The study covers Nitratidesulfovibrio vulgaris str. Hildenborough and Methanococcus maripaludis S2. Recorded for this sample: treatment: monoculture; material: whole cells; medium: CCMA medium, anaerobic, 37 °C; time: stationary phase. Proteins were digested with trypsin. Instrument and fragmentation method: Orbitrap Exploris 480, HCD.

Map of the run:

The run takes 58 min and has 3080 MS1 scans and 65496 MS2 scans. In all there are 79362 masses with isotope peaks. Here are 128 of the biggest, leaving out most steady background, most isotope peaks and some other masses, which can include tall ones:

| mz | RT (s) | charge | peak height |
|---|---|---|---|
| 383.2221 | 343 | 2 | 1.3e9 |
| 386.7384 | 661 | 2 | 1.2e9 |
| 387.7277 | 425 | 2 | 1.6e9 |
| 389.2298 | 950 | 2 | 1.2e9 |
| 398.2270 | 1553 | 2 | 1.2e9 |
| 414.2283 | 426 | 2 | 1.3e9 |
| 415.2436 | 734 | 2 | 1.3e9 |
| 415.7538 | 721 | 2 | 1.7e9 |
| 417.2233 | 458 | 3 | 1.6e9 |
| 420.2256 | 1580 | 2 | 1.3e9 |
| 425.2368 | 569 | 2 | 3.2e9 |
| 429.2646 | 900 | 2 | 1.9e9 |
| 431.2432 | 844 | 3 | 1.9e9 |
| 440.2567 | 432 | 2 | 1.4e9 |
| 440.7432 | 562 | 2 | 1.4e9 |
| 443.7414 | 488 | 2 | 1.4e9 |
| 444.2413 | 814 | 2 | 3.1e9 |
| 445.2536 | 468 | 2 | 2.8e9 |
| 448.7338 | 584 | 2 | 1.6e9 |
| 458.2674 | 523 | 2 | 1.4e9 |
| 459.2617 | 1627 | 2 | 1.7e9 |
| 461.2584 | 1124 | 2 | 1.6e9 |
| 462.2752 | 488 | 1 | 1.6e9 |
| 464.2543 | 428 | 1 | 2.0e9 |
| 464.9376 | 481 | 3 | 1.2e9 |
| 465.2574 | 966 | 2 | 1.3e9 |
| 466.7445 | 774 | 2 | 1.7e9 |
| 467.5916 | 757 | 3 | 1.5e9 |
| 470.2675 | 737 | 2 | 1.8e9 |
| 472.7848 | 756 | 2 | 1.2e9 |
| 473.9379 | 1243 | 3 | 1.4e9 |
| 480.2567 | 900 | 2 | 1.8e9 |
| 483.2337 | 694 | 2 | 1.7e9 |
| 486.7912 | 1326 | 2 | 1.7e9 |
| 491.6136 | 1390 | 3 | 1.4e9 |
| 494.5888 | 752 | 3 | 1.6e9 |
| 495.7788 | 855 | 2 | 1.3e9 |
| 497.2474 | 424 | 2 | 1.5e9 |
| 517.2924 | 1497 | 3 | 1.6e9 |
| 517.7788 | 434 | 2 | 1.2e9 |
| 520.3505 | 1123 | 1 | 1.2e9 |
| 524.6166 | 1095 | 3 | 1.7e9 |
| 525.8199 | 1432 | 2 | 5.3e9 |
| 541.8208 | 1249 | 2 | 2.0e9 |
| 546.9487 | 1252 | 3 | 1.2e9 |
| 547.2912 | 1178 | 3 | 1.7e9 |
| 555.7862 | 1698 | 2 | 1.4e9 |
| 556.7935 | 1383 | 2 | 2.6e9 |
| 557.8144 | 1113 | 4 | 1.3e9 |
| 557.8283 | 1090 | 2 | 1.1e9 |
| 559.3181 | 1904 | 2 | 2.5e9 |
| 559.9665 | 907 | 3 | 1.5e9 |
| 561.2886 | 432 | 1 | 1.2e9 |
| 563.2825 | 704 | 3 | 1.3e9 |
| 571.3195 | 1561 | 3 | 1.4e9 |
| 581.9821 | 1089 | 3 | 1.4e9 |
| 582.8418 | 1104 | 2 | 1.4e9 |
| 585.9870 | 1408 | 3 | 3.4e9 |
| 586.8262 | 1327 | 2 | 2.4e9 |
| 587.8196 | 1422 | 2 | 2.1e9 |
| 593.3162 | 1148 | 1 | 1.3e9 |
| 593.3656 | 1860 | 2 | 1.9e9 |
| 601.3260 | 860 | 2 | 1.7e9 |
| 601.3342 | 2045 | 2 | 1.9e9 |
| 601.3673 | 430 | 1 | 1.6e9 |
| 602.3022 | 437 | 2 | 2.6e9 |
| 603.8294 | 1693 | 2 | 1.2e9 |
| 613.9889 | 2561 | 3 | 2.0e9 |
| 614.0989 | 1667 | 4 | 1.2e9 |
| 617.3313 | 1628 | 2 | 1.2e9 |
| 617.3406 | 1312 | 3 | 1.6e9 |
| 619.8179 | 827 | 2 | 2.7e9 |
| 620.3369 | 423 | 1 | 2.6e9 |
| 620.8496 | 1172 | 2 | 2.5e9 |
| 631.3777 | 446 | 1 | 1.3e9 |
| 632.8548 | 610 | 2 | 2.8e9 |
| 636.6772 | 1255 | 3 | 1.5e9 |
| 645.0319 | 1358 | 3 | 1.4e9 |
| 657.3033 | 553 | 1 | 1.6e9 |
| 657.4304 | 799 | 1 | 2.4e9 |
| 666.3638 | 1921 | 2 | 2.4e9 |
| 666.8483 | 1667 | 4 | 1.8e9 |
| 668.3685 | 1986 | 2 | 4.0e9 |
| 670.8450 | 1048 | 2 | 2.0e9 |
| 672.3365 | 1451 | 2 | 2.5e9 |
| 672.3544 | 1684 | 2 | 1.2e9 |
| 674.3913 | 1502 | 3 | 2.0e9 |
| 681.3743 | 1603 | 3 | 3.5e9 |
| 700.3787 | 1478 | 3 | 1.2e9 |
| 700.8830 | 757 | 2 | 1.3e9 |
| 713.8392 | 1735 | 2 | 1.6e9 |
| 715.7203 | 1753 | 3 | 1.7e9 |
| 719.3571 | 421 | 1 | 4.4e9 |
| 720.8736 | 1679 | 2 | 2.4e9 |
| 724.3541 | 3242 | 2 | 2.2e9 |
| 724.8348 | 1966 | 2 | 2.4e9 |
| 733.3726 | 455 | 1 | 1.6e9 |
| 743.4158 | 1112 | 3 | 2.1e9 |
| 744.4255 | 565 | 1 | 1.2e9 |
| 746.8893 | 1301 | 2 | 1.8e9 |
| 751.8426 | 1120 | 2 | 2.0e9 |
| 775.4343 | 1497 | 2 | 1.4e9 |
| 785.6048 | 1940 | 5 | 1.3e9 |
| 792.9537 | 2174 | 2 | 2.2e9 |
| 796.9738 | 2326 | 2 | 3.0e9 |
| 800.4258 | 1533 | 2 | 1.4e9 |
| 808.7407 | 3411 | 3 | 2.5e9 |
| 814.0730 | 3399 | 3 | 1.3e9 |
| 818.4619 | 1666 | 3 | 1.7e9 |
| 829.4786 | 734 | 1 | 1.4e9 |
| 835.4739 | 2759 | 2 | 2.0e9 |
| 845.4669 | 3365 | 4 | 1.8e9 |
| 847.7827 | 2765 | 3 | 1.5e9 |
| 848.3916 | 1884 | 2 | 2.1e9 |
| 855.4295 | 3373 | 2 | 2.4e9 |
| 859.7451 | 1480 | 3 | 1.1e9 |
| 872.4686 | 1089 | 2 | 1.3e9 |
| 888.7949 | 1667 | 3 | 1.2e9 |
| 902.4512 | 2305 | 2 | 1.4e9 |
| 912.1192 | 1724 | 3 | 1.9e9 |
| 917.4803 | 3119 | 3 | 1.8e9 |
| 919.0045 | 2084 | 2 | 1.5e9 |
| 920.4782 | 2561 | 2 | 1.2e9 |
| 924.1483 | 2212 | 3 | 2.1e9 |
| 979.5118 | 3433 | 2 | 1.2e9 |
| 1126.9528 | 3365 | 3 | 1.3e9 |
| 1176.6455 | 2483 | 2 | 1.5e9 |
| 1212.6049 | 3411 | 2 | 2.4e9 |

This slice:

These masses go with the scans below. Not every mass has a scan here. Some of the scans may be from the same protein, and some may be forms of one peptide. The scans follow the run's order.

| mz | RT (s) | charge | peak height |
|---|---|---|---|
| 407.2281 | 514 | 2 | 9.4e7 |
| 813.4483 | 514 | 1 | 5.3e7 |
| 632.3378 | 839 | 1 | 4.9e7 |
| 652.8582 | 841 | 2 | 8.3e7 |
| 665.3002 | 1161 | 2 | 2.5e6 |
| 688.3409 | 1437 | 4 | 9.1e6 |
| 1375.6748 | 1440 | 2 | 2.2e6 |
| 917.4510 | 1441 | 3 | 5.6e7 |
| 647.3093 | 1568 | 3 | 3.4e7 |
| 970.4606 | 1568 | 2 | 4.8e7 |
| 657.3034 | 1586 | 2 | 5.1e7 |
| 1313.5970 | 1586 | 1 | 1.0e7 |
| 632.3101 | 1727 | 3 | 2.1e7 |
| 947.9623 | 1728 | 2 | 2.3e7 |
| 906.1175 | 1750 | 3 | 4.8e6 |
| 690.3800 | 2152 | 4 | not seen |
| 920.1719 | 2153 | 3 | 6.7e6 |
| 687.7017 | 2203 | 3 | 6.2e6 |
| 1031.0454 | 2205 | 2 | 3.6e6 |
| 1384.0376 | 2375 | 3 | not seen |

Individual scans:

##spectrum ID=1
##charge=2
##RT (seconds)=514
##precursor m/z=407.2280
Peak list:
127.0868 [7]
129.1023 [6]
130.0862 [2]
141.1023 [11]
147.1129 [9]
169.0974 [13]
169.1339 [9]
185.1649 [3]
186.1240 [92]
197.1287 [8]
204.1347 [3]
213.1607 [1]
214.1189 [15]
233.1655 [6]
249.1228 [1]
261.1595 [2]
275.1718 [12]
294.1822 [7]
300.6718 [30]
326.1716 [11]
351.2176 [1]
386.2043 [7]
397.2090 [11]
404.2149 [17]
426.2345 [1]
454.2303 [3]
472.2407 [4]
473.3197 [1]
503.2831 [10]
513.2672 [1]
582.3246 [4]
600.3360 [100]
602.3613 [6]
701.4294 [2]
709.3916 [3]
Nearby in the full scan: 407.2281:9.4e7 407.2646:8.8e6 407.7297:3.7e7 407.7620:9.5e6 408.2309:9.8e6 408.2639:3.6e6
Peak assignments: 129.10 -> y1-H2O+, 130.09 -> y1-NH3+, 147.11 -> y1+, 169.13 -> internal VP-CO, 186.12 -> a2+, 197.13 -> internal VP, 204.13 -> y2+, 214.12 -> b2+, 275.17 -> y3+, 300.67 -> y6++, 326.17 -> internal PVE, 386.20 -> y4-H2O+, 397.21 -> internal PVEA, 404.21 -> y4+, 454.23 -> internal PVEAG, 503.28 -> y5+, 582.32 -> y6-H2O+, 600.34 -> y6+
First choice: NVPVEAGK
P(correct): 0.99
Source protein: TRAM domain-containing protein (MMP0076, Q6M142)

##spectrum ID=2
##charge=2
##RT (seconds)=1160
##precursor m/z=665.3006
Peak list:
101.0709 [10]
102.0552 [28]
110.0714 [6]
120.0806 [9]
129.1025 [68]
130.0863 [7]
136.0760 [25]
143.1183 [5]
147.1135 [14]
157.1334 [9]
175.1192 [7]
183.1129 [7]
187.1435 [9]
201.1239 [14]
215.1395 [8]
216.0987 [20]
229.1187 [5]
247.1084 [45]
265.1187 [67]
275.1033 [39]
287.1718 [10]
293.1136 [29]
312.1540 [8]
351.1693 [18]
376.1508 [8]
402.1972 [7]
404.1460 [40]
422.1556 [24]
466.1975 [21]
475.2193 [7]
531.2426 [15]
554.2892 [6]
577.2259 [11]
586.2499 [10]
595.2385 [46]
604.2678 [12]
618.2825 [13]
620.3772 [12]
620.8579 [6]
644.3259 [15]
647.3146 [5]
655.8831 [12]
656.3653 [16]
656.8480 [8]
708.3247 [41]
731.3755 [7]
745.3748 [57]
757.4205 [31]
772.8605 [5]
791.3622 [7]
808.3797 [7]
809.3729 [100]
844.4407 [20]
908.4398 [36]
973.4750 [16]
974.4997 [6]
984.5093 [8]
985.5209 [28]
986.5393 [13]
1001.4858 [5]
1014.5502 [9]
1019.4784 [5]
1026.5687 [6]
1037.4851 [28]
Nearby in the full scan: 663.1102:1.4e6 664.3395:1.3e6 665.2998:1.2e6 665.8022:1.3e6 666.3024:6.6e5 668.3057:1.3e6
Peak assignments: 102.06 -> a1+, 129.10 -> y1-H2O+, 130.09 -> y1-NH3+, 136.08 -> immonium Y, 147.11 -> y1+, 183.11 -> internal VT-H2O, 187.14 -> internal TI-CO, 201.12 -> internal VT, 215.14 -> internal TI, 229.12 -> internal EV, 265.12 -> a2+, 275.10 -> b2-H2O+, 287.17 -> y3-CH4SO+, 293.11 -> b2+, 351.17 -> y3+, 402.20 -> y4-CH4SO+, 404.15 -> b3-H2O+, 422.16 -> b3+, 466.20 -> y4+, 531.24 -> y5-CH4SO+, 577.23 -> y5-H2O+, 595.24 -> y5+, 604.27 -> b5-H2O+, 644.33 -> y6-CH4SO+, 708.32 -> y6+, 745.37 -> y7-CH4SO+, 791.36 -> y7-H2O+, 809.37 -> y7+, 844.44 -> y8-CH4SO+, 908.44 -> y8+, 1019.48 -> y9-H2O+, 1037.49 -> y9+
First choice: EYEVTIEDM(+15.99)GK
P(correct): 0.99
Source protein: TRAM domain-containing protein (MMP0076, Q6M142)

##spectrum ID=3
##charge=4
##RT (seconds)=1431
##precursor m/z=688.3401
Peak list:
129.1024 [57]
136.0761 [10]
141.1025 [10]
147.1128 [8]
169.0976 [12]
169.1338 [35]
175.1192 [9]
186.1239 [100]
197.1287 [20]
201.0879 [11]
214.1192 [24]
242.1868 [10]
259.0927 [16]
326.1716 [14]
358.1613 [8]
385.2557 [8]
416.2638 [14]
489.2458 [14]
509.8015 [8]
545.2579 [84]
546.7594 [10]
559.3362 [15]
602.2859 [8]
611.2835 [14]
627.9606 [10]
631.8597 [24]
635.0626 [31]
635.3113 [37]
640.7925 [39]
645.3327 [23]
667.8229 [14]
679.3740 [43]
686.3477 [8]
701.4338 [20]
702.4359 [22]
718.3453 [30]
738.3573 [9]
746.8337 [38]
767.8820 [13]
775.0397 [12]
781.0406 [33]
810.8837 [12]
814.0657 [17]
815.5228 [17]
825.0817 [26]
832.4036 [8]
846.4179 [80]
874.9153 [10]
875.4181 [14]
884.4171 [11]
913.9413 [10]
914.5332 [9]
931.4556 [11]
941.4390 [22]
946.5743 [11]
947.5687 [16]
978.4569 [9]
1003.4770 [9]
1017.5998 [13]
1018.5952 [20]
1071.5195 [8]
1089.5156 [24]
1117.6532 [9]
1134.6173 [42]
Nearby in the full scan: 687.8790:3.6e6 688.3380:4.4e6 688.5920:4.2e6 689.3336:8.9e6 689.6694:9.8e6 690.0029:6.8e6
Peak assignments: 136.08 -> immonium Y, 175.12 -> y1+, 186.12 -> a2+, 214.12 -> b2+, 326.17 -> internal PVE, 358.16 -> internal IED, 416.26 -> y4+, 489.25 -> y10++, 546.76 -> y11++, 611.28 -> y12++, 635.06 -> y24++++, 635.31 -> y24++++ iso1, 645.33 -> y7+, 667.82 -> y13++, 686.35 -> y14-CH4SO++, 718.35 -> y14++, 767.88 -> y15++, 781.04 -> y22+++, 814.07 -> y23+++, 832.40 -> y16++, 846.42 -> y24+++, 913.94 -> y17++, 978.46 -> y18++
First choice: NVPVEAGKEYEVTIEDM(+15.99)GKGGDGIAR
P(correct): 0.99
Source protein: TRAM domain-containing protein (MMP0076, Q6M142)

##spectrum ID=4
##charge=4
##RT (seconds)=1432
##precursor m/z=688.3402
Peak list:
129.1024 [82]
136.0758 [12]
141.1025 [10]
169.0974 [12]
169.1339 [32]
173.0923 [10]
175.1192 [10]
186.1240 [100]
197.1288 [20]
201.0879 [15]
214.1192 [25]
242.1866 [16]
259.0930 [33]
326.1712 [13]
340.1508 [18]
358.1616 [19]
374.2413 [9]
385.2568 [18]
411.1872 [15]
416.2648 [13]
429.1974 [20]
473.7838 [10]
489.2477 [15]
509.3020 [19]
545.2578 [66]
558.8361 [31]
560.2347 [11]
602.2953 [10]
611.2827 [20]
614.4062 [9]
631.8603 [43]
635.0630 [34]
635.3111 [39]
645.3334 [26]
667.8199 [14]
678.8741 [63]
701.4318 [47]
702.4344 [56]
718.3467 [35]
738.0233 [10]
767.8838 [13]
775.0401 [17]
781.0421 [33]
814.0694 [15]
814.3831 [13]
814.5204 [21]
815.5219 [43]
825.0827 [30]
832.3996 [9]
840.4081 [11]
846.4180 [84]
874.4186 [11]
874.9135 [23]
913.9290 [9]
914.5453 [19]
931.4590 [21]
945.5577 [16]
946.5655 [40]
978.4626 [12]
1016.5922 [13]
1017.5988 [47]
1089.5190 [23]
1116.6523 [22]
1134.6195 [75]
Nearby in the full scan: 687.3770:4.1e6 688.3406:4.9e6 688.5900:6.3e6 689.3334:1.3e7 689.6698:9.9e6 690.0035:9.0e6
Same precursor as scan 3 and at about the same time. The peaks in common include that scan's y15++, y16++, y17++, y18++, y22+++, y23+++, y24+++ and y24++++.
Peak assignments: 136.08 -> immonium Y, 175.12 -> y1+, 186.12 -> a2+, 214.12 -> b2+, 326.17 -> internal PVE, 340.15 -> internal IED-H2O, 358.16 -> internal IED, 416.26 -> y4+, 489.25 -> y10++, 611.28 -> y12++, 635.06 -> y24++++, 635.31 -> y24++++ iso1, 645.33 -> y7+, 667.82 -> y13++, 718.35 -> y14++, 738.02 -> y21+++, 767.88 -> y15++, 781.04 -> y22+++, 814.07 -> y23+++, 832.40 -> y16++, 846.42 -> y24+++, 913.93 -> y17++, 978.46 -> y18++
First choice: NVPVEAGKEYEVTIEDM(+15.99)GKGGDGIAR
P(correct): 0.99
Source protein: TRAM domain-containing protein (MMP0076, Q6M142)

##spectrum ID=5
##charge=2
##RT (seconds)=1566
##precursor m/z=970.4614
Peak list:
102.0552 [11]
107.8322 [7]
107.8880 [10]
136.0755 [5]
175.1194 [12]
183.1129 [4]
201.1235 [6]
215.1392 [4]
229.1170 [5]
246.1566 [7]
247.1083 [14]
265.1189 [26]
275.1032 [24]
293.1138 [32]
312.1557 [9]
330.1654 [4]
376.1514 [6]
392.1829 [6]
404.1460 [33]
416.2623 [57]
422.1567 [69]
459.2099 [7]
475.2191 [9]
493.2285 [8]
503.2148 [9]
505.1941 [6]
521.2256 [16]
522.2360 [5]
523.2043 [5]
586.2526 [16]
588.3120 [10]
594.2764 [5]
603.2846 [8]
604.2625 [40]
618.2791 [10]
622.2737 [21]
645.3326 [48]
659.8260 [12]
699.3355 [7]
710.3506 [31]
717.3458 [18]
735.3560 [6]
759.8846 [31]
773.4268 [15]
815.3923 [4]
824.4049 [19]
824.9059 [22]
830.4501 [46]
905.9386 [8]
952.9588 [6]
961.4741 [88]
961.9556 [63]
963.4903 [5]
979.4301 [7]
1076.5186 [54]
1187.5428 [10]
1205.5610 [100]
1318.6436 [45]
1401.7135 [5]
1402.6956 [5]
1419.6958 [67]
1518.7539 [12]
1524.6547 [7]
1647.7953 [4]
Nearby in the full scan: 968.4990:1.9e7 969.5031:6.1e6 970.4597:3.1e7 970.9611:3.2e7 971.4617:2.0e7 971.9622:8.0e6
Against scan 2, this peptide measures about 610.32 Da heavier. Recurring here: scan 2's b2+ and b3+. Moved by the same mass: that scan's y4+ to 1076.52 (y11+ here), y5+ to 1205.56 (y12+ here), y6+ to 1318.64 (y13+ here), y7+ to 1419.70 (y14+ here), y8+ to 1518.75 (y15+ here).
Peak assignments: 102.06 -> a1+, 136.08 -> immonium Y, 175.12 -> y1+, 183.11 -> internal VT-H2O, 201.12 -> internal VT, 215.14 -> internal TI, 229.12 -> internal EV, 246.16 -> y2+, 265.12 -> a2+, 275.10 -> b2-H2O+, 293.11 -> b2+, 312.16 -> internal EVT-H2O, 330.17 -> internal EVT, 392.18 -> internal YEV, 404.15 -> b3-H2O+, 416.26 -> y4+, 422.16 -> b3+, 459.21 -> internal TIED, 493.23 -> a4+, 503.21 -> b4-H2O+, 521.23 -> b4+, 588.31 -> y6+, 594.28 -> y12-H2O++, 603.28 -> y12++, 604.26 -> b5-H2O+, 622.27 -> b5+, 645.33 -> y7+, 659.83 -> y13++, 710.35 -> y14++, 717.35 -> b6-H2O+, 735.36 -> b6+, 759.88 -> y15++, 773.43 -> y8+, 824.40 -> y16++, 824.91 -> y16++ iso1, 830.45 -> y9+, 905.94 -> y17++, 979.43 -> b8+, 1076.52 -> y11+, 1187.54 -> y12-H2O+, 1205.56 -> y12+, 1318.64 -> y13+, 1419.70 -> y14+, 1518.75 -> y15+, 1524.65 -> b14+, 1647.80 -> y16+
First choice: EYEVTIEDMGKGGDGIAR
P(correct): 0.99
Source protein: TRAM domain-containing protein (MMP0076, Q6M142)

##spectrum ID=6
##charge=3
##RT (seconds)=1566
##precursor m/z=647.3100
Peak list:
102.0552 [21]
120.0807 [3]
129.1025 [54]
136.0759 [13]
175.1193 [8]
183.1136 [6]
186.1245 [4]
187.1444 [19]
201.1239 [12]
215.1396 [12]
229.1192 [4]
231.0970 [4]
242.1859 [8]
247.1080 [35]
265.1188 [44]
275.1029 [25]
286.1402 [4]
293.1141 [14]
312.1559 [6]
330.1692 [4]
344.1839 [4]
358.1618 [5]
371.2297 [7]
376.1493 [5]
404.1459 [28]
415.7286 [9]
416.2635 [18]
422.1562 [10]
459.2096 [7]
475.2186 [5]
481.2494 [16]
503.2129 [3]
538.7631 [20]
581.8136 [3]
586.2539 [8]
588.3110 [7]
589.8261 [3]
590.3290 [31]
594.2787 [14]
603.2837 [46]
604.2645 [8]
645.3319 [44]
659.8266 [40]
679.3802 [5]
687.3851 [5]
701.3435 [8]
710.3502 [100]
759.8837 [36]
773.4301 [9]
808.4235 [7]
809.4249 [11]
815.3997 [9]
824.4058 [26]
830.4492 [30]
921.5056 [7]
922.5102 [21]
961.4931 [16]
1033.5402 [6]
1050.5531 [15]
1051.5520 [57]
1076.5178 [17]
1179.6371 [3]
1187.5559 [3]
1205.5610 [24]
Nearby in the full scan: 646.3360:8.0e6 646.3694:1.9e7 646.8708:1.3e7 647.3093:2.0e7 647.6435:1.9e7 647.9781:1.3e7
Same neutral mass as scan 5, in a different charge state and at about the same time. The peaks in common include that scan's y9+, y11+, y12+, y12++, y13++, y14++, y15++ and y16++.
Peak assignments: 102.06 -> a1+, 136.08 -> immonium Y, 175.12 -> y1+, 183.11 -> internal VT-H2O, 186.12 -> internal GK, 187.14 -> internal TI-CO, 201.12 -> internal VT, 215.14 -> internal TI, 229.12 -> internal EV, 265.12 -> a2+, 275.10 -> b2-H2O+, 286.14 -> internal DGI, 293.11 -> b2+, 312.16 -> internal EVT-H2O, 330.17 -> internal EVT, 344.18 -> internal TIE, 358.16 -> internal IED, 404.15 -> b3-H2O+, 415.73 -> y9++, 416.26 -> y4+, 422.16 -> b3+, 459.21 -> internal TIED, 481.25 -> y10++, 503.21 -> b4-H2O+, 538.76 -> y11++, 588.31 -> y6+, 594.28 -> y12-H2O++, 603.28 -> y12++, 604.26 -> b5-H2O+, 645.33 -> y7+, 659.83 -> y13++, 701.34 -> y14-H2O++, 710.35 -> y14++, 759.88 -> y15++, 773.43 -> y8+, 815.40 -> y16-H2O++, 824.41 -> y16++, 830.45 -> y9+, 961.49 -> y10+, 1076.52 -> y11+, 1187.56 -> y12-H2O+, 1205.56 -> y12+
First choice: EYEVTIEDMGKGGDGIAR
P(correct): 0.99
Source protein: TRAM domain-containing protein (MMP0076, Q6M142)
Likely interfering peptide: IKELEEYVLR, 2+, precursor 646.37. Ions: 242.19 -> b2+, 371.23 -> b3+, 679.38 -> y5+, 808.42 -> y6+, 921.51 -> y7+, 1050.55 -> y8+

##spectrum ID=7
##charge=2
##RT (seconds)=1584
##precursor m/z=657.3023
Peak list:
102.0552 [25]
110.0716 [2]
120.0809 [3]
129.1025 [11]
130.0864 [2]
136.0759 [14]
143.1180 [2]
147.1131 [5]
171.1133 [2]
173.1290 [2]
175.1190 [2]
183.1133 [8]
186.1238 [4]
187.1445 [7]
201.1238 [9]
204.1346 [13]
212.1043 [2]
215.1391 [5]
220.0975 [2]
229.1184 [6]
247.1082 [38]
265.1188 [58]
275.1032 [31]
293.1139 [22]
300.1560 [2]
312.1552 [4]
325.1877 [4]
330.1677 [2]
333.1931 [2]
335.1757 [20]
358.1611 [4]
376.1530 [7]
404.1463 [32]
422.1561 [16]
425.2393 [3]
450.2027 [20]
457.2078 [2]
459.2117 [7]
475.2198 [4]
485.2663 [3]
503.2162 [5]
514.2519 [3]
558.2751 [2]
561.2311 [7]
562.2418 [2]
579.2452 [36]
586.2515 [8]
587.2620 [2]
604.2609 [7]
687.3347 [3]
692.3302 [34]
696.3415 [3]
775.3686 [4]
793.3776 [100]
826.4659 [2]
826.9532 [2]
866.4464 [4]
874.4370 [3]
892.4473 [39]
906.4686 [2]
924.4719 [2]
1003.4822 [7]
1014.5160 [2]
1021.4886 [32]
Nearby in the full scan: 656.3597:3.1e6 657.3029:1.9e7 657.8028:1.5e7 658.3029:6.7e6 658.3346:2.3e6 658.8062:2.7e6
Compared with scan 2, the neutral mass is about 16.00 Da lighter. Shared peaks include that scan's b2+, b3+ and y1+. Shifted by that mass: scan 2's y3+ to 335.18, y4+ to 450.20, y5+ to 579.25, y6+ to 692.33, y7+ to 793.38.
Peak assignments: 102.06 -> a1+, 129.10 -> y1-H2O+, 130.09 -> y1-NH3+, 136.08 -> immonium Y, 147.11 -> y1+, 173.13 -> internal VT-CO, 183.11 -> internal VT-H2O, 186.12 -> y2-H2O+, 187.14 -> internal TI-CO, 201.12 -> internal VT, 204.13 -> y2+, 215.14 -> internal TI, 229.12 -> internal EV, 265.12 -> a2+, 275.10 -> b2-H2O+, 293.11 -> b2+, 312.16 -> internal EVT-H2O, 330.17 -> internal EVT, 335.18 -> y3+, 358.16 -> internal IED, 404.15 -> b3-H2O+, 422.16 -> b3+, 450.20 -> y4+, 459.21 -> internal TIED, 503.22 -> b4-H2O+, 561.23 -> y5-H2O+, 579.25 -> y5+, 604.26 -> b5-H2O+, 692.33 -> y6+, 775.37 -> y7-H2O+, 793.38 -> y7+, 874.44 -> y8-H2O+, 892.45 -> y8+, 1003.48 -> y9-H2O+, 1021.49 -> y9+
First choice: EYEVTIEDMGK
P(correct): 0.99
Source protein: TRAM domain-containing protein (MMP0076, Q6M142)

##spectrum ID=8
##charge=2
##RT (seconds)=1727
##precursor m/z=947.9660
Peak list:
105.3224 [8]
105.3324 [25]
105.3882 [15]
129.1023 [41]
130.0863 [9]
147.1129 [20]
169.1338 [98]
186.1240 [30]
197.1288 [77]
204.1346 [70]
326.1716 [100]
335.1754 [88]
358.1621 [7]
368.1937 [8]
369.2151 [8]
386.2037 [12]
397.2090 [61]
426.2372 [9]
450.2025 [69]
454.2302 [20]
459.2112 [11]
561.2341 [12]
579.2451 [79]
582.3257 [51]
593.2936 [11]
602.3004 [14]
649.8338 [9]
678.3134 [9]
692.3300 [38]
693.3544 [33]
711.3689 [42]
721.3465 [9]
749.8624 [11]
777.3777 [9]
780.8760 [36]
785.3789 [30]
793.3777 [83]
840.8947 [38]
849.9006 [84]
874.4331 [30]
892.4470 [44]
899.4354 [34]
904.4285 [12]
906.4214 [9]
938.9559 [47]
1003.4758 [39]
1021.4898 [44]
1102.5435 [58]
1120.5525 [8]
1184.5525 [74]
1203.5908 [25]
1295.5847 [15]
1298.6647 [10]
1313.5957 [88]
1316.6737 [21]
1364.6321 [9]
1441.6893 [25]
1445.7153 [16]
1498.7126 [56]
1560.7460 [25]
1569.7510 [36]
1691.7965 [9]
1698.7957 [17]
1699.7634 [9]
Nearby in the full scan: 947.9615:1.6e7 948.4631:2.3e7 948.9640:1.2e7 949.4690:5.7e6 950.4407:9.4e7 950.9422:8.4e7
Against scan 7, this peptide measures about 581.33 Da heavier. The peaks in common include that scan's y2+, y3+, y4+, y5+, y6+, y7+, y8+ and y9+. Shifted by that mass: scan 7's b2+ to 874.43 (b8+ here), b3+ to 1003.48 (b9+ here).
Peak assignments: 129.10 -> y1-H2O+, 130.09 -> y1-NH3+, 147.11 -> y1+, 169.13 -> a2+, 186.12 -> y2-H2O+, 197.13 -> b2+, 204.13 -> y2+, 326.17 -> b3+, 335.18 -> y3+, 358.16 -> internal IED, 369.22 -> a4+, 386.20 -> internal EAGK, 397.21 -> b4+, 426.24 -> a5+, 450.20 -> y4+, 454.23 -> b5+, 459.21 -> internal TIED, 561.23 -> y5-H2O+, 579.25 -> y5+, 582.33 -> b6+, 593.29 -> b11-H2O++, 602.30 -> b11++, 649.83 -> b12-H2O++, 692.33 -> y6+, 693.35 -> b7-H2O+, 711.37 -> b7+, 721.35 -> y12++, 749.86 -> y13++, 780.88 -> b14++, 785.38 -> y14++, 793.38 -> y7+, 840.89 -> y15-H2O++, 849.90 -> y15++, 874.43 -> b8+, 892.45 -> y8+, 899.44 -> y16++, 938.96 -> p-H2O++, 1003.48 -> b9+, 1021.49 -> y9+, 1102.54 -> b10+, 1184.55 -> y10+, 1203.59 -> b11+, 1295.58 -> y11-H2O+, 1298.66 -> b12-H2O+, 1313.60 -> y11+, 1316.67 -> b12+, 1441.69 -> y12+, 1445.72 -> b13+, 1498.71 -> y13+, 1560.75 -> b14+, 1569.75 -> y14+, 1691.80 -> b15+, 1698.80 -> y15+
First choice: PVEAGKEYEVTIEDMGK
P(correct): 0.99
Source protein: TRAM domain-containing protein (MMP0076, Q6M142)

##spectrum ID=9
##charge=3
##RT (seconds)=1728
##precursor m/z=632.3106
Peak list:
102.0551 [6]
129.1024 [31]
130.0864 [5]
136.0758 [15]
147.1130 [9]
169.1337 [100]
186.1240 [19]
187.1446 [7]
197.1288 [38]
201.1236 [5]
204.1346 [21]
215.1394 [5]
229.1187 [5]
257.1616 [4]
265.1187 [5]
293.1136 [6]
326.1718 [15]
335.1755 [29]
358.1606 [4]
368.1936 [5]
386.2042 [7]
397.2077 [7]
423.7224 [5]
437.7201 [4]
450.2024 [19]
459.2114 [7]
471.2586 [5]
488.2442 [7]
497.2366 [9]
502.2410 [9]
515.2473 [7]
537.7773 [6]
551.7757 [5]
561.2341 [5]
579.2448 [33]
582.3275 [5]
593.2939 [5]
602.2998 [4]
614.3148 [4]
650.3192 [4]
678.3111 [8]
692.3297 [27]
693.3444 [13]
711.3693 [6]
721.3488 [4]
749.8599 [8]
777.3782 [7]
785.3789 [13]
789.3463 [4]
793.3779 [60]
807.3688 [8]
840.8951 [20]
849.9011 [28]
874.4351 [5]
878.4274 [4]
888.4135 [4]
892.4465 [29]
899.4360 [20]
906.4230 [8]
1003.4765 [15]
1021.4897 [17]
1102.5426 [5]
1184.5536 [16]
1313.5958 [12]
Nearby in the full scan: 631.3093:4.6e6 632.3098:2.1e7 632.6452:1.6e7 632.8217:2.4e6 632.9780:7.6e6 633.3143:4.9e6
The same neutral mass as scan 8, at another charge and at about the same time. Shared peaks include that scan's y9+, y10+, y11+, y12++, y13++, y14++, y15++ and y16++.
Peak assignments: 102.06 -> immonium E, 129.10 -> y1-H2O+, 130.09 -> y1-NH3+, 136.08 -> immonium Y, 147.11 -> y1+, 169.13 -> a2+, 186.12 -> y2-H2O+, 187.14 -> internal TI-CO, 197.13 -> b2+, 201.12 -> internal VT, 204.13 -> y2+, 215.14 -> internal TI, 229.12 -> internal VE, 257.16 -> internal AGK, 265.12 -> internal EY-CO, 293.11 -> internal EY, 326.17 -> b3+, 335.18 -> y3+, 358.16 -> internal IED, 386.20 -> internal EAGK, 397.21 -> b4+, 437.72 -> b8++, 450.20 -> y4+, 459.21 -> internal TIED, 502.24 -> b9++, 551.78 -> b10++, 561.23 -> y5-H2O+, 579.24 -> y5+, 582.33 -> b6+, 593.29 -> b11-H2O++, 602.30 -> b11++, 692.33 -> y6+, 711.37 -> b7+, 721.35 -> y12++, 749.86 -> y13++, 785.38 -> y14++, 793.38 -> y7+, 840.90 -> y15-H2O++, 849.90 -> y15++, 874.44 -> b8+, 892.45 -> y8+, 899.44 -> y16++, 1003.48 -> b9+, 1021.49 -> y9+, 1102.54 -> b10+, 1184.55 -> y10+, 1313.60 -> y11+
First choice: PVEAGKEYEVTIEDMGK
P(correct): 0.99
Source protein: TRAM domain-containing protein (MMP0076, Q6M142)

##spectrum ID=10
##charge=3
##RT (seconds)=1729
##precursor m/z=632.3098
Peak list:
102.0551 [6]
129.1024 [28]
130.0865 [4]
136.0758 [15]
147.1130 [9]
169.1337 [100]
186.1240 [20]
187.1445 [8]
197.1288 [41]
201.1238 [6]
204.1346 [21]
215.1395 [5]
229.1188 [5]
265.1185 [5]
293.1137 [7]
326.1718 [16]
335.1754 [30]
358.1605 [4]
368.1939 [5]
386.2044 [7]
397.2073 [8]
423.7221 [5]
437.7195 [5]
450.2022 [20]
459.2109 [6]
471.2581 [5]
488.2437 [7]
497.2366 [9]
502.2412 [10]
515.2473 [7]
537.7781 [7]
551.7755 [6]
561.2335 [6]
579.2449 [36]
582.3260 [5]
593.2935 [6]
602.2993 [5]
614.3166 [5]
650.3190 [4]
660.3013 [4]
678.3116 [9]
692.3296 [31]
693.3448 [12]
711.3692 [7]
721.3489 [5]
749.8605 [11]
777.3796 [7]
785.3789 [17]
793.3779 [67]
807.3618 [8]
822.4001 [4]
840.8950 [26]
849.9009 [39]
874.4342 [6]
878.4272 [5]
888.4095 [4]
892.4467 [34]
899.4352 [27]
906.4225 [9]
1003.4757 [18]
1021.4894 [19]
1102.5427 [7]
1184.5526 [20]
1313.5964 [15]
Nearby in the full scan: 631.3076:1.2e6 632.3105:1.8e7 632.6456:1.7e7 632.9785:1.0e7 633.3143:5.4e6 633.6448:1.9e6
The same precursor as scan 9 and at about the same time. The peaks in common include that scan's y9+, y10+, y11+, y12++, y13++, y14++, y15++ and y16++.
Peak assignments: 102.06 -> immonium E, 129.10 -> y1-H2O+, 130.09 -> y1-NH3+, 136.08 -> immonium Y, 147.11 -> y1+, 169.13 -> a2+, 186.12 -> y2-H2O+, 187.14 -> internal TI-CO, 197.13 -> b2+, 201.12 -> internal VT, 204.13 -> y2+, 215.14 -> internal TI, 229.12 -> internal VE, 265.12 -> internal EY-CO, 293.11 -> internal EY, 326.17 -> b3+, 335.18 -> y3+, 358.16 -> internal IED, 386.20 -> internal EAGK, 397.21 -> b4+, 437.72 -> b8++, 450.20 -> y4+, 459.21 -> internal TIED, 502.24 -> b9++, 551.78 -> b10++, 561.23 -> y5-H2O+, 579.24 -> y5+, 582.33 -> b6+, 593.29 -> b11-H2O++, 602.30 -> b11++, 692.33 -> y6+, 711.37 -> b7+, 721.35 -> y12++, 749.86 -> y13++, 785.38 -> y14++, 793.38 -> y7+, 840.90 -> y15-H2O++, 849.90 -> y15++, 874.43 -> b8+, 892.45 -> y8+, 899.44 -> y16++, 1003.48 -> b9+, 1021.49 -> y9+, 1102.54 -> b10+, 1184.55 -> y10+, 1313.60 -> y11+
First choice: PVEAGKEYEVTIEDMGK
P(correct): 0.99
Source protein: TRAM domain-containing protein (MMP0076, Q6M142)

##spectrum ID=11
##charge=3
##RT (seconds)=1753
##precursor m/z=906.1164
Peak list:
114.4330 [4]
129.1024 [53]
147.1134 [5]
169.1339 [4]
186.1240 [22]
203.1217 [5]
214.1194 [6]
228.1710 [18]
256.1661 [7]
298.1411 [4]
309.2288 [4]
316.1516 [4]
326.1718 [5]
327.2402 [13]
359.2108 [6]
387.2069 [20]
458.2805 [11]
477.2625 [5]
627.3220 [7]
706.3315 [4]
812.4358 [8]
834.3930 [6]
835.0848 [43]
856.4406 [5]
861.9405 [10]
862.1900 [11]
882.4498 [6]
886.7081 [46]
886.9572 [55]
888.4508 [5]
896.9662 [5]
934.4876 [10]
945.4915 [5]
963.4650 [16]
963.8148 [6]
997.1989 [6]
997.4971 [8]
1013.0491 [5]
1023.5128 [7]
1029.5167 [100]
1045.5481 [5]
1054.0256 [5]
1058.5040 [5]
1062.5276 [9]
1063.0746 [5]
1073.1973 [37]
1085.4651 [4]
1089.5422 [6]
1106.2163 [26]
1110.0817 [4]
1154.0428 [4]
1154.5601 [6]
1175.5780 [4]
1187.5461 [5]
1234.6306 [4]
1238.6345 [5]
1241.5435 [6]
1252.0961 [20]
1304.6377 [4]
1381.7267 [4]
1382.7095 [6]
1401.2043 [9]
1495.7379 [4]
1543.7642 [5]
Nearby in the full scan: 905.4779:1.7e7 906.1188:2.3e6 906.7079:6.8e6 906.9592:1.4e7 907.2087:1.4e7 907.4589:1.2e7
Peak assignments: 186.12 -> a2+, 214.12 -> b2+, 627.32 -> y7+, 812.44 -> y9+, 1054.03 -> y20++, 1058.50 -> y11+, 1089.54 -> y21++, 1154.04 -> y22++, 1187.55 -> y12+, 1252.10 -> y24++
First choice: NVPVEAGKEYEVTIEDMGKGGD(-18.01)GIAR
P(correct): 0.35
Source protein: TRAM domain-containing protein (MMP0076, Q6M142), if the peptide is right

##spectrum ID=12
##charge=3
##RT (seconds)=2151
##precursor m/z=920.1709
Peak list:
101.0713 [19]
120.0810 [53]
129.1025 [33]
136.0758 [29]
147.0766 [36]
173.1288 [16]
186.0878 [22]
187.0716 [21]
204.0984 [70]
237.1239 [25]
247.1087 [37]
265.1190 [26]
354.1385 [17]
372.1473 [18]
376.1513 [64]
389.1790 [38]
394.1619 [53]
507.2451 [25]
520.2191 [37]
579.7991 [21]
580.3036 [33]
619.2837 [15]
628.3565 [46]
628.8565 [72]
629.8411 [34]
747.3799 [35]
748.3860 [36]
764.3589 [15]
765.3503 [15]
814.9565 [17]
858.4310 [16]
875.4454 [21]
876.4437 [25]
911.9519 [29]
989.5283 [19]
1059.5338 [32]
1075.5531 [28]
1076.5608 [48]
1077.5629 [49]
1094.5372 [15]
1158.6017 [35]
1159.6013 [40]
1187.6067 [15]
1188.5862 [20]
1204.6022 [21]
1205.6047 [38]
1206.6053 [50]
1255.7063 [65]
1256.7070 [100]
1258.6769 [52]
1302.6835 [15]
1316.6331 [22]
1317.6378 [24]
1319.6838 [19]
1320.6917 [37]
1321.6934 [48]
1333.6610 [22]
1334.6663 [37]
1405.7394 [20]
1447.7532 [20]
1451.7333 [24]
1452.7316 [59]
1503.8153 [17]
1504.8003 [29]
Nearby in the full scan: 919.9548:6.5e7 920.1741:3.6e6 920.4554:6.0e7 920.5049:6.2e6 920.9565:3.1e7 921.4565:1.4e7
Peak assignments: 120.08 -> immonium F, 129.10 -> y1-H2O+, 579.80 -> b12++, 628.36 -> y12++, 1059.53 -> b11+, 1158.60 -> b12+, 1159.60 -> b12+ iso1, 1255.71 -> y12+, 1256.71 -> y24-NH3++, 1503.82 -> b15+
First choice: GGDGIARIDGFVVFVPNAEKGSVINVK
P(correct): 0.60
Source protein: TRAM domain-containing protein (MMP0076, Q6M142), if the peptide is right
Likely interfering peptide: YTELQESLQKVMGQGQ, 2+, precursor 919.95. Ions: 147.08 -> y1+, 204.10 -> y2+, 265.12 -> b2+, 389.18 -> y4+, 394.16 -> b3+, 507.25 -> b4+, 520.22 -> y5+, 875.45 -> y8+, 1204.60 -> y11+

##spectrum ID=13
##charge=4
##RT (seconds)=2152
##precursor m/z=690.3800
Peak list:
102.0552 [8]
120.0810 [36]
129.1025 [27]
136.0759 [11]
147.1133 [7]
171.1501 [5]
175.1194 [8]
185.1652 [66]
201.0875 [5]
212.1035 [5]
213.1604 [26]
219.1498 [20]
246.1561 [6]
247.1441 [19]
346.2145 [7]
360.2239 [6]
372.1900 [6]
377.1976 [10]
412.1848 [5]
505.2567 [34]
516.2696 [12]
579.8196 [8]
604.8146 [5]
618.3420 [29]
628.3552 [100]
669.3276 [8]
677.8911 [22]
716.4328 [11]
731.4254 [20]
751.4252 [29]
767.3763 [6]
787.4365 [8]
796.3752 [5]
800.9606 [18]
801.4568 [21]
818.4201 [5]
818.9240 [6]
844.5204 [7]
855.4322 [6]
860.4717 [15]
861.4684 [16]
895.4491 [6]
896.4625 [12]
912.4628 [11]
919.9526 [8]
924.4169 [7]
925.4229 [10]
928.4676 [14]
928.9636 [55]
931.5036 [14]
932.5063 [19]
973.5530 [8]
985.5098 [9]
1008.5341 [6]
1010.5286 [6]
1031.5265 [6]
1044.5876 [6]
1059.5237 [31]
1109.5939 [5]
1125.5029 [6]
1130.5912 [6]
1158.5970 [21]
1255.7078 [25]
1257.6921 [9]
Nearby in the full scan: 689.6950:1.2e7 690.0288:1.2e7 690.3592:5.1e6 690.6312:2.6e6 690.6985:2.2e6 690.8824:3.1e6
Peak assignments: 102.06 -> immonium E, 120.08 -> immonium F, 129.10 -> y1-H2O+, 147.11 -> y1+, 346.21 -> internal FVV, 360.22 -> y3+, 412.18 -> internal PNAE, 579.82 -> y11++, 628.36 -> y12++, 677.89 -> y13++, 716.43 -> y7+, 751.43 -> y14++, 800.96 -> y15++, 801.46 -> y15++ iso1, 844.52 -> y8+, 855.43 -> b9+, 912.46 -> b10+, 973.55 -> y9+, 1031.53 -> a11+, 1059.52 -> b11+, 1130.59 -> a12+, 1158.60 -> b12+, 1255.71 -> y12+
First choice: GGDGIARIDGFVVFVPNAEKGSVINVK
P(correct): 0.99
Source protein: TRAM domain-containing protein (MMP0076, Q6M142)
Likely interfering peptide: VIGYKEM(+15.99)GLEAELIQMAR, 3+, precursor 689.69. Ions: 175.12 -> y1+, 213.16 -> b2+, 246.16 -> y2+, 377.20 -> y3+, 505.26 -> y4+, 618.34 -> y5+, 731.43 -> y6+, 860.47 -> y7+, 931.50 -> y8+

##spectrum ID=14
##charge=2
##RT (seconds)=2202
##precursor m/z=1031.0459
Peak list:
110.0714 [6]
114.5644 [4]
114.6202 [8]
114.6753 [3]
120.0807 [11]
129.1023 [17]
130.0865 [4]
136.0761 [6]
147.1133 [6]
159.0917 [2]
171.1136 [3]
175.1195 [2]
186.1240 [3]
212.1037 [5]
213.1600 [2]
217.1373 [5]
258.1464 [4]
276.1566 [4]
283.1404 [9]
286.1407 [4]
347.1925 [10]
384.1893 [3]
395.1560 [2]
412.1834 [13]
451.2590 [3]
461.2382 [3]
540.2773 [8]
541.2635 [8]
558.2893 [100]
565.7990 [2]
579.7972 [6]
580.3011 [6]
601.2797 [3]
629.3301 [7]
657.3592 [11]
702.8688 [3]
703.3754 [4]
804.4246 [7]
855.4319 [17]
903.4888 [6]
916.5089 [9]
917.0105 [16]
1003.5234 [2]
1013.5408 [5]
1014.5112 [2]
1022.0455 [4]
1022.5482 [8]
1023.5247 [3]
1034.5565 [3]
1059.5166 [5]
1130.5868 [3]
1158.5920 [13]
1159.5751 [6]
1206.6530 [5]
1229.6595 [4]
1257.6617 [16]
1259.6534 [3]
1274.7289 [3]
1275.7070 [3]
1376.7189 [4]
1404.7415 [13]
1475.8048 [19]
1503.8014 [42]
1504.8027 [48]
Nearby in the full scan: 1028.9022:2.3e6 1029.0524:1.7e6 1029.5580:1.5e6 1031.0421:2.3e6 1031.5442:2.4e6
Against scan 13, this peptide measures about 697.41 Da lighter. The peaks in common include that scan's b9+, b11+, b12+ and y1+. Shifted by that mass: scan 13's y12+ to 558.29 (y5+ here).
Peak assignments: 120.08 -> immonium F, 129.10 -> y1-H2O+, 130.09 -> y1-NH3+, 147.11 -> y1+, 171.11 -> internal GI, 212.10 -> internal PN, 258.15 -> y2-H2O+, 276.16 -> y2+, 283.14 -> internal PNA, 286.14 -> internal DGI, 347.19 -> y3+, 412.18 -> internal PNAE, 461.24 -> y4+, 540.28 -> y5-H2O+, 541.26 -> y5-NH3+, 558.29 -> y5+, 579.80 -> b12++, 580.30 -> b12++ iso1, 629.33 -> b13++, 657.36 -> y6+, 702.87 -> b14++, 703.38 -> b14++ iso1, 804.42 -> y7+, 855.43 -> b9+, 903.49 -> y8+, 916.51 -> y17++, 917.01 -> y17++ iso1, 1022.05 -> p-H2O++, 1022.55 -> p-H2O++ iso1, 1059.52 -> b11+, 1158.59 -> b12+, 1206.65 -> y11+, 1229.66 -> a13+, 1257.66 -> b13+, 1404.74 -> b14+, 1475.80 -> a15+, 1503.80 -> b15+, 1504.80 -> b15+ iso1
First choice: GGDGIARIDGFVVFVPNAEK
P(correct): 0.99
Source protein: TRAM domain-containing protein (MMP0076, Q6M142)

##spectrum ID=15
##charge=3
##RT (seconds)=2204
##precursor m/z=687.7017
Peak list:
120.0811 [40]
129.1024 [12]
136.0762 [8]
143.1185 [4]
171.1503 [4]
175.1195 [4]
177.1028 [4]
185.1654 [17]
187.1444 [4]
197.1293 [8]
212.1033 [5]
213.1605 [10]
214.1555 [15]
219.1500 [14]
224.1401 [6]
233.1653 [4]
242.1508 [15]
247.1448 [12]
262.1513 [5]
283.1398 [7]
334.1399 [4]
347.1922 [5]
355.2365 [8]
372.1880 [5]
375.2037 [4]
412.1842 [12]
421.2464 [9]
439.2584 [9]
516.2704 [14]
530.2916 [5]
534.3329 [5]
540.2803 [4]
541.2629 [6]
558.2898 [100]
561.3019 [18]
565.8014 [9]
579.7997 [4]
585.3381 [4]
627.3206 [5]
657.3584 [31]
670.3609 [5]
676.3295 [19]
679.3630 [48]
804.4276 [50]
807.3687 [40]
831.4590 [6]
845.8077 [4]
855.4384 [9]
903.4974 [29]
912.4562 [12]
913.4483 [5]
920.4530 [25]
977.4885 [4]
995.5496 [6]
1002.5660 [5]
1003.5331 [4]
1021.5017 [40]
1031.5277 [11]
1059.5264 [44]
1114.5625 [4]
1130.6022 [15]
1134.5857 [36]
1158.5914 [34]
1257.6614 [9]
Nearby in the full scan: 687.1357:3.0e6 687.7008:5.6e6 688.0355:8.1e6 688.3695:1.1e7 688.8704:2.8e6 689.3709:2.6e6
Same neutral mass as scan 14, at another charge and at about the same time. Recurring here: scan 14's b12+, b12++, b13+, y3+, y5+, y6+, y7+ and y8+.
Peak assignments: 120.08 -> immonium F, 129.10 -> y1-H2O+, 197.13 -> internal VP, 212.10 -> internal PN, 219.15 -> internal FV-CO, 242.15 -> internal GIA, 247.14 -> internal FV, 283.14 -> internal PNA, 347.19 -> y3+, 412.18 -> internal PNAE, 540.28 -> y5-H2O+, 541.26 -> y5-NH3+, 558.29 -> y5+, 579.80 -> b12++, 627.32 -> b7+, 657.36 -> y6+, 804.43 -> y7+, 831.46 -> y15++, 855.44 -> b9+, 903.50 -> y8+, 912.46 -> b10+, 1002.57 -> y9+, 1031.53 -> a11+, 1059.53 -> b11+, 1130.60 -> a12+, 1158.59 -> b12+, 1257.66 -> b13+
First choice: GGDGIARIDGFVVFVPNAEK
P(correct): 0.99
Source protein: TRAM domain-containing protein (MMP0076, Q6M142)

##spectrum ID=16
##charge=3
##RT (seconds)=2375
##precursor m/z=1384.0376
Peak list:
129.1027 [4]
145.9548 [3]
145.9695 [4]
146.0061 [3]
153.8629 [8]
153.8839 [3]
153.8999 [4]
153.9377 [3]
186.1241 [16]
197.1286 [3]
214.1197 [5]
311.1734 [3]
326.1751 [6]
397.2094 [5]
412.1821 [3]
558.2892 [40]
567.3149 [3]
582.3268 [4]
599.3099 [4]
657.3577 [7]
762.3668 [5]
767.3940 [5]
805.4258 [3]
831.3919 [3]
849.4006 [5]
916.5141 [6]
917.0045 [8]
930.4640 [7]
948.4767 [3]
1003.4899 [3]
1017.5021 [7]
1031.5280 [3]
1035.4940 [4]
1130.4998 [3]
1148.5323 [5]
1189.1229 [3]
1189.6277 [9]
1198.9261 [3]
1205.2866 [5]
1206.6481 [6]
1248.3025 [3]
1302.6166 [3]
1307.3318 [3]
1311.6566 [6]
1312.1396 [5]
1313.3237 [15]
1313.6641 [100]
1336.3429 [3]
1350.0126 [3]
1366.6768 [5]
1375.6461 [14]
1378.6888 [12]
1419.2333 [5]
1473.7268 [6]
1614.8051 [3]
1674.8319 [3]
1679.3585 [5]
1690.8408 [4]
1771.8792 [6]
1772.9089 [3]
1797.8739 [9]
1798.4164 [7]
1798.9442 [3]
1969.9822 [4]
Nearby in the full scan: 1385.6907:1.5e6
Compared with scan 14, the neutral mass is about 2089.01 Da heavier. The peaks in common include scan 14's y5+, y6+, y11+ and y17++.
Peak assignments: 129.10 -> y1-H2O+, 186.12 -> a2+, 214.12 -> b2+, 311.17 -> b3+, 397.21 -> internal PVEA, 412.18 -> internal PNAE, 558.29 -> y5+, 582.33 -> internal PVEAGK, 657.36 -> y6+, 916.51 -> y17++, 1189.12 -> y23++, 1189.63 -> y11-NH3+, 1206.65 -> y11+, 1797.87 -> y34-NH3++
First choice: NVPVEAGKEYEVTIEDMGKGGDGIARIDGFVVFVPNAEK
P(correct): 0.60
Source protein: TRAM domain-containing protein (MMP0076, Q6M142), if the peptide is right

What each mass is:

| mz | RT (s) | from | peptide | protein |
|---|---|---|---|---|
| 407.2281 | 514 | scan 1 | NVPVEAGK | TRAM domain-containing protein (Q6M142) |
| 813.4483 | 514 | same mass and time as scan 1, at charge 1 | NVPVEAGK | TRAM domain-containing protein (Q6M142) |
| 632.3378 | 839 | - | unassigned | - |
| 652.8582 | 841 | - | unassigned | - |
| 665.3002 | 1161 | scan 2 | EYEVTIEDM(+15.99)GK | TRAM domain-containing protein (Q6M142) |
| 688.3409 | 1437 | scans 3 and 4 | NVPVEAGKEYEVTIEDM(+15.99)GKGGDGIAR | TRAM domain-containing protein (Q6M142) |
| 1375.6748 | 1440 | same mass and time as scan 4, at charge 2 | NVPVEAGKEYEVTIEDM(+15.99)GKGGDGIAR | TRAM domain-containing protein (Q6M142) |
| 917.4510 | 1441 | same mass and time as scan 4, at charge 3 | NVPVEAGKEYEVTIEDM(+15.99)GKGGDGIAR | TRAM domain-containing protein (Q6M142) |
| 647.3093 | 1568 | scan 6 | EYEVTIEDMGKGGDGIAR | TRAM domain-containing protein (Q6M142) |
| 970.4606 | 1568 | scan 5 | EYEVTIEDMGKGGDGIAR | TRAM domain-containing protein (Q6M142) |
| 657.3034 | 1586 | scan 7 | EYEVTIEDMGK | TRAM domain-containing protein (Q6M142) |
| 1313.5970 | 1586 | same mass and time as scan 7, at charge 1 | EYEVTIEDMGK | TRAM domain-containing protein (Q6M142) |
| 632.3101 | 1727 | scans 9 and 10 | PVEAGKEYEVTIEDMGK | TRAM domain-containing protein (Q6M142) |
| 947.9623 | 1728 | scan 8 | PVEAGKEYEVTIEDMGK | TRAM domain-containing protein (Q6M142) |
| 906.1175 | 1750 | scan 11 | NVPVEAGKEYEVTIEDMGKGGD(-18.01)GIAR (only a guess) | TRAM domain-containing protein (Q6M142), if the peptide is right |
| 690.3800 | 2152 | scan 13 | GGDGIARIDGFVVFVPNAEKGSVINVK | TRAM domain-containing protein (Q6M142) |
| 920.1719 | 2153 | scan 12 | GGDGIARIDGFVVFVPNAEKGSVINVK (uncertain) | TRAM domain-containing protein (Q6M142), if the peptide is right |
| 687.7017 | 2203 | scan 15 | GGDGIARIDGFVVFVPNAEK | TRAM domain-containing protein (Q6M142) |
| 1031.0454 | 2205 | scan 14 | GGDGIARIDGFVVFVPNAEK | TRAM domain-containing protein (Q6M142) |
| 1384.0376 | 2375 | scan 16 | NVPVEAGKEYEVTIEDMGKGGDGIARIDGFVVFVPNAEK (uncertain) | TRAM domain-containing protein (Q6M142), if the peptide is right |

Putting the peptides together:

- Scans 1, 2, 3, 4, 5, 6, 7, 8, 9, 10, 13, 14 and 15: 7 peptides of TRAM domain-containing protein (MMP0076, Q6M142). These scans cover residues 10-55 of its 69 residues. Scans 11, 12 and 16 may belong here too.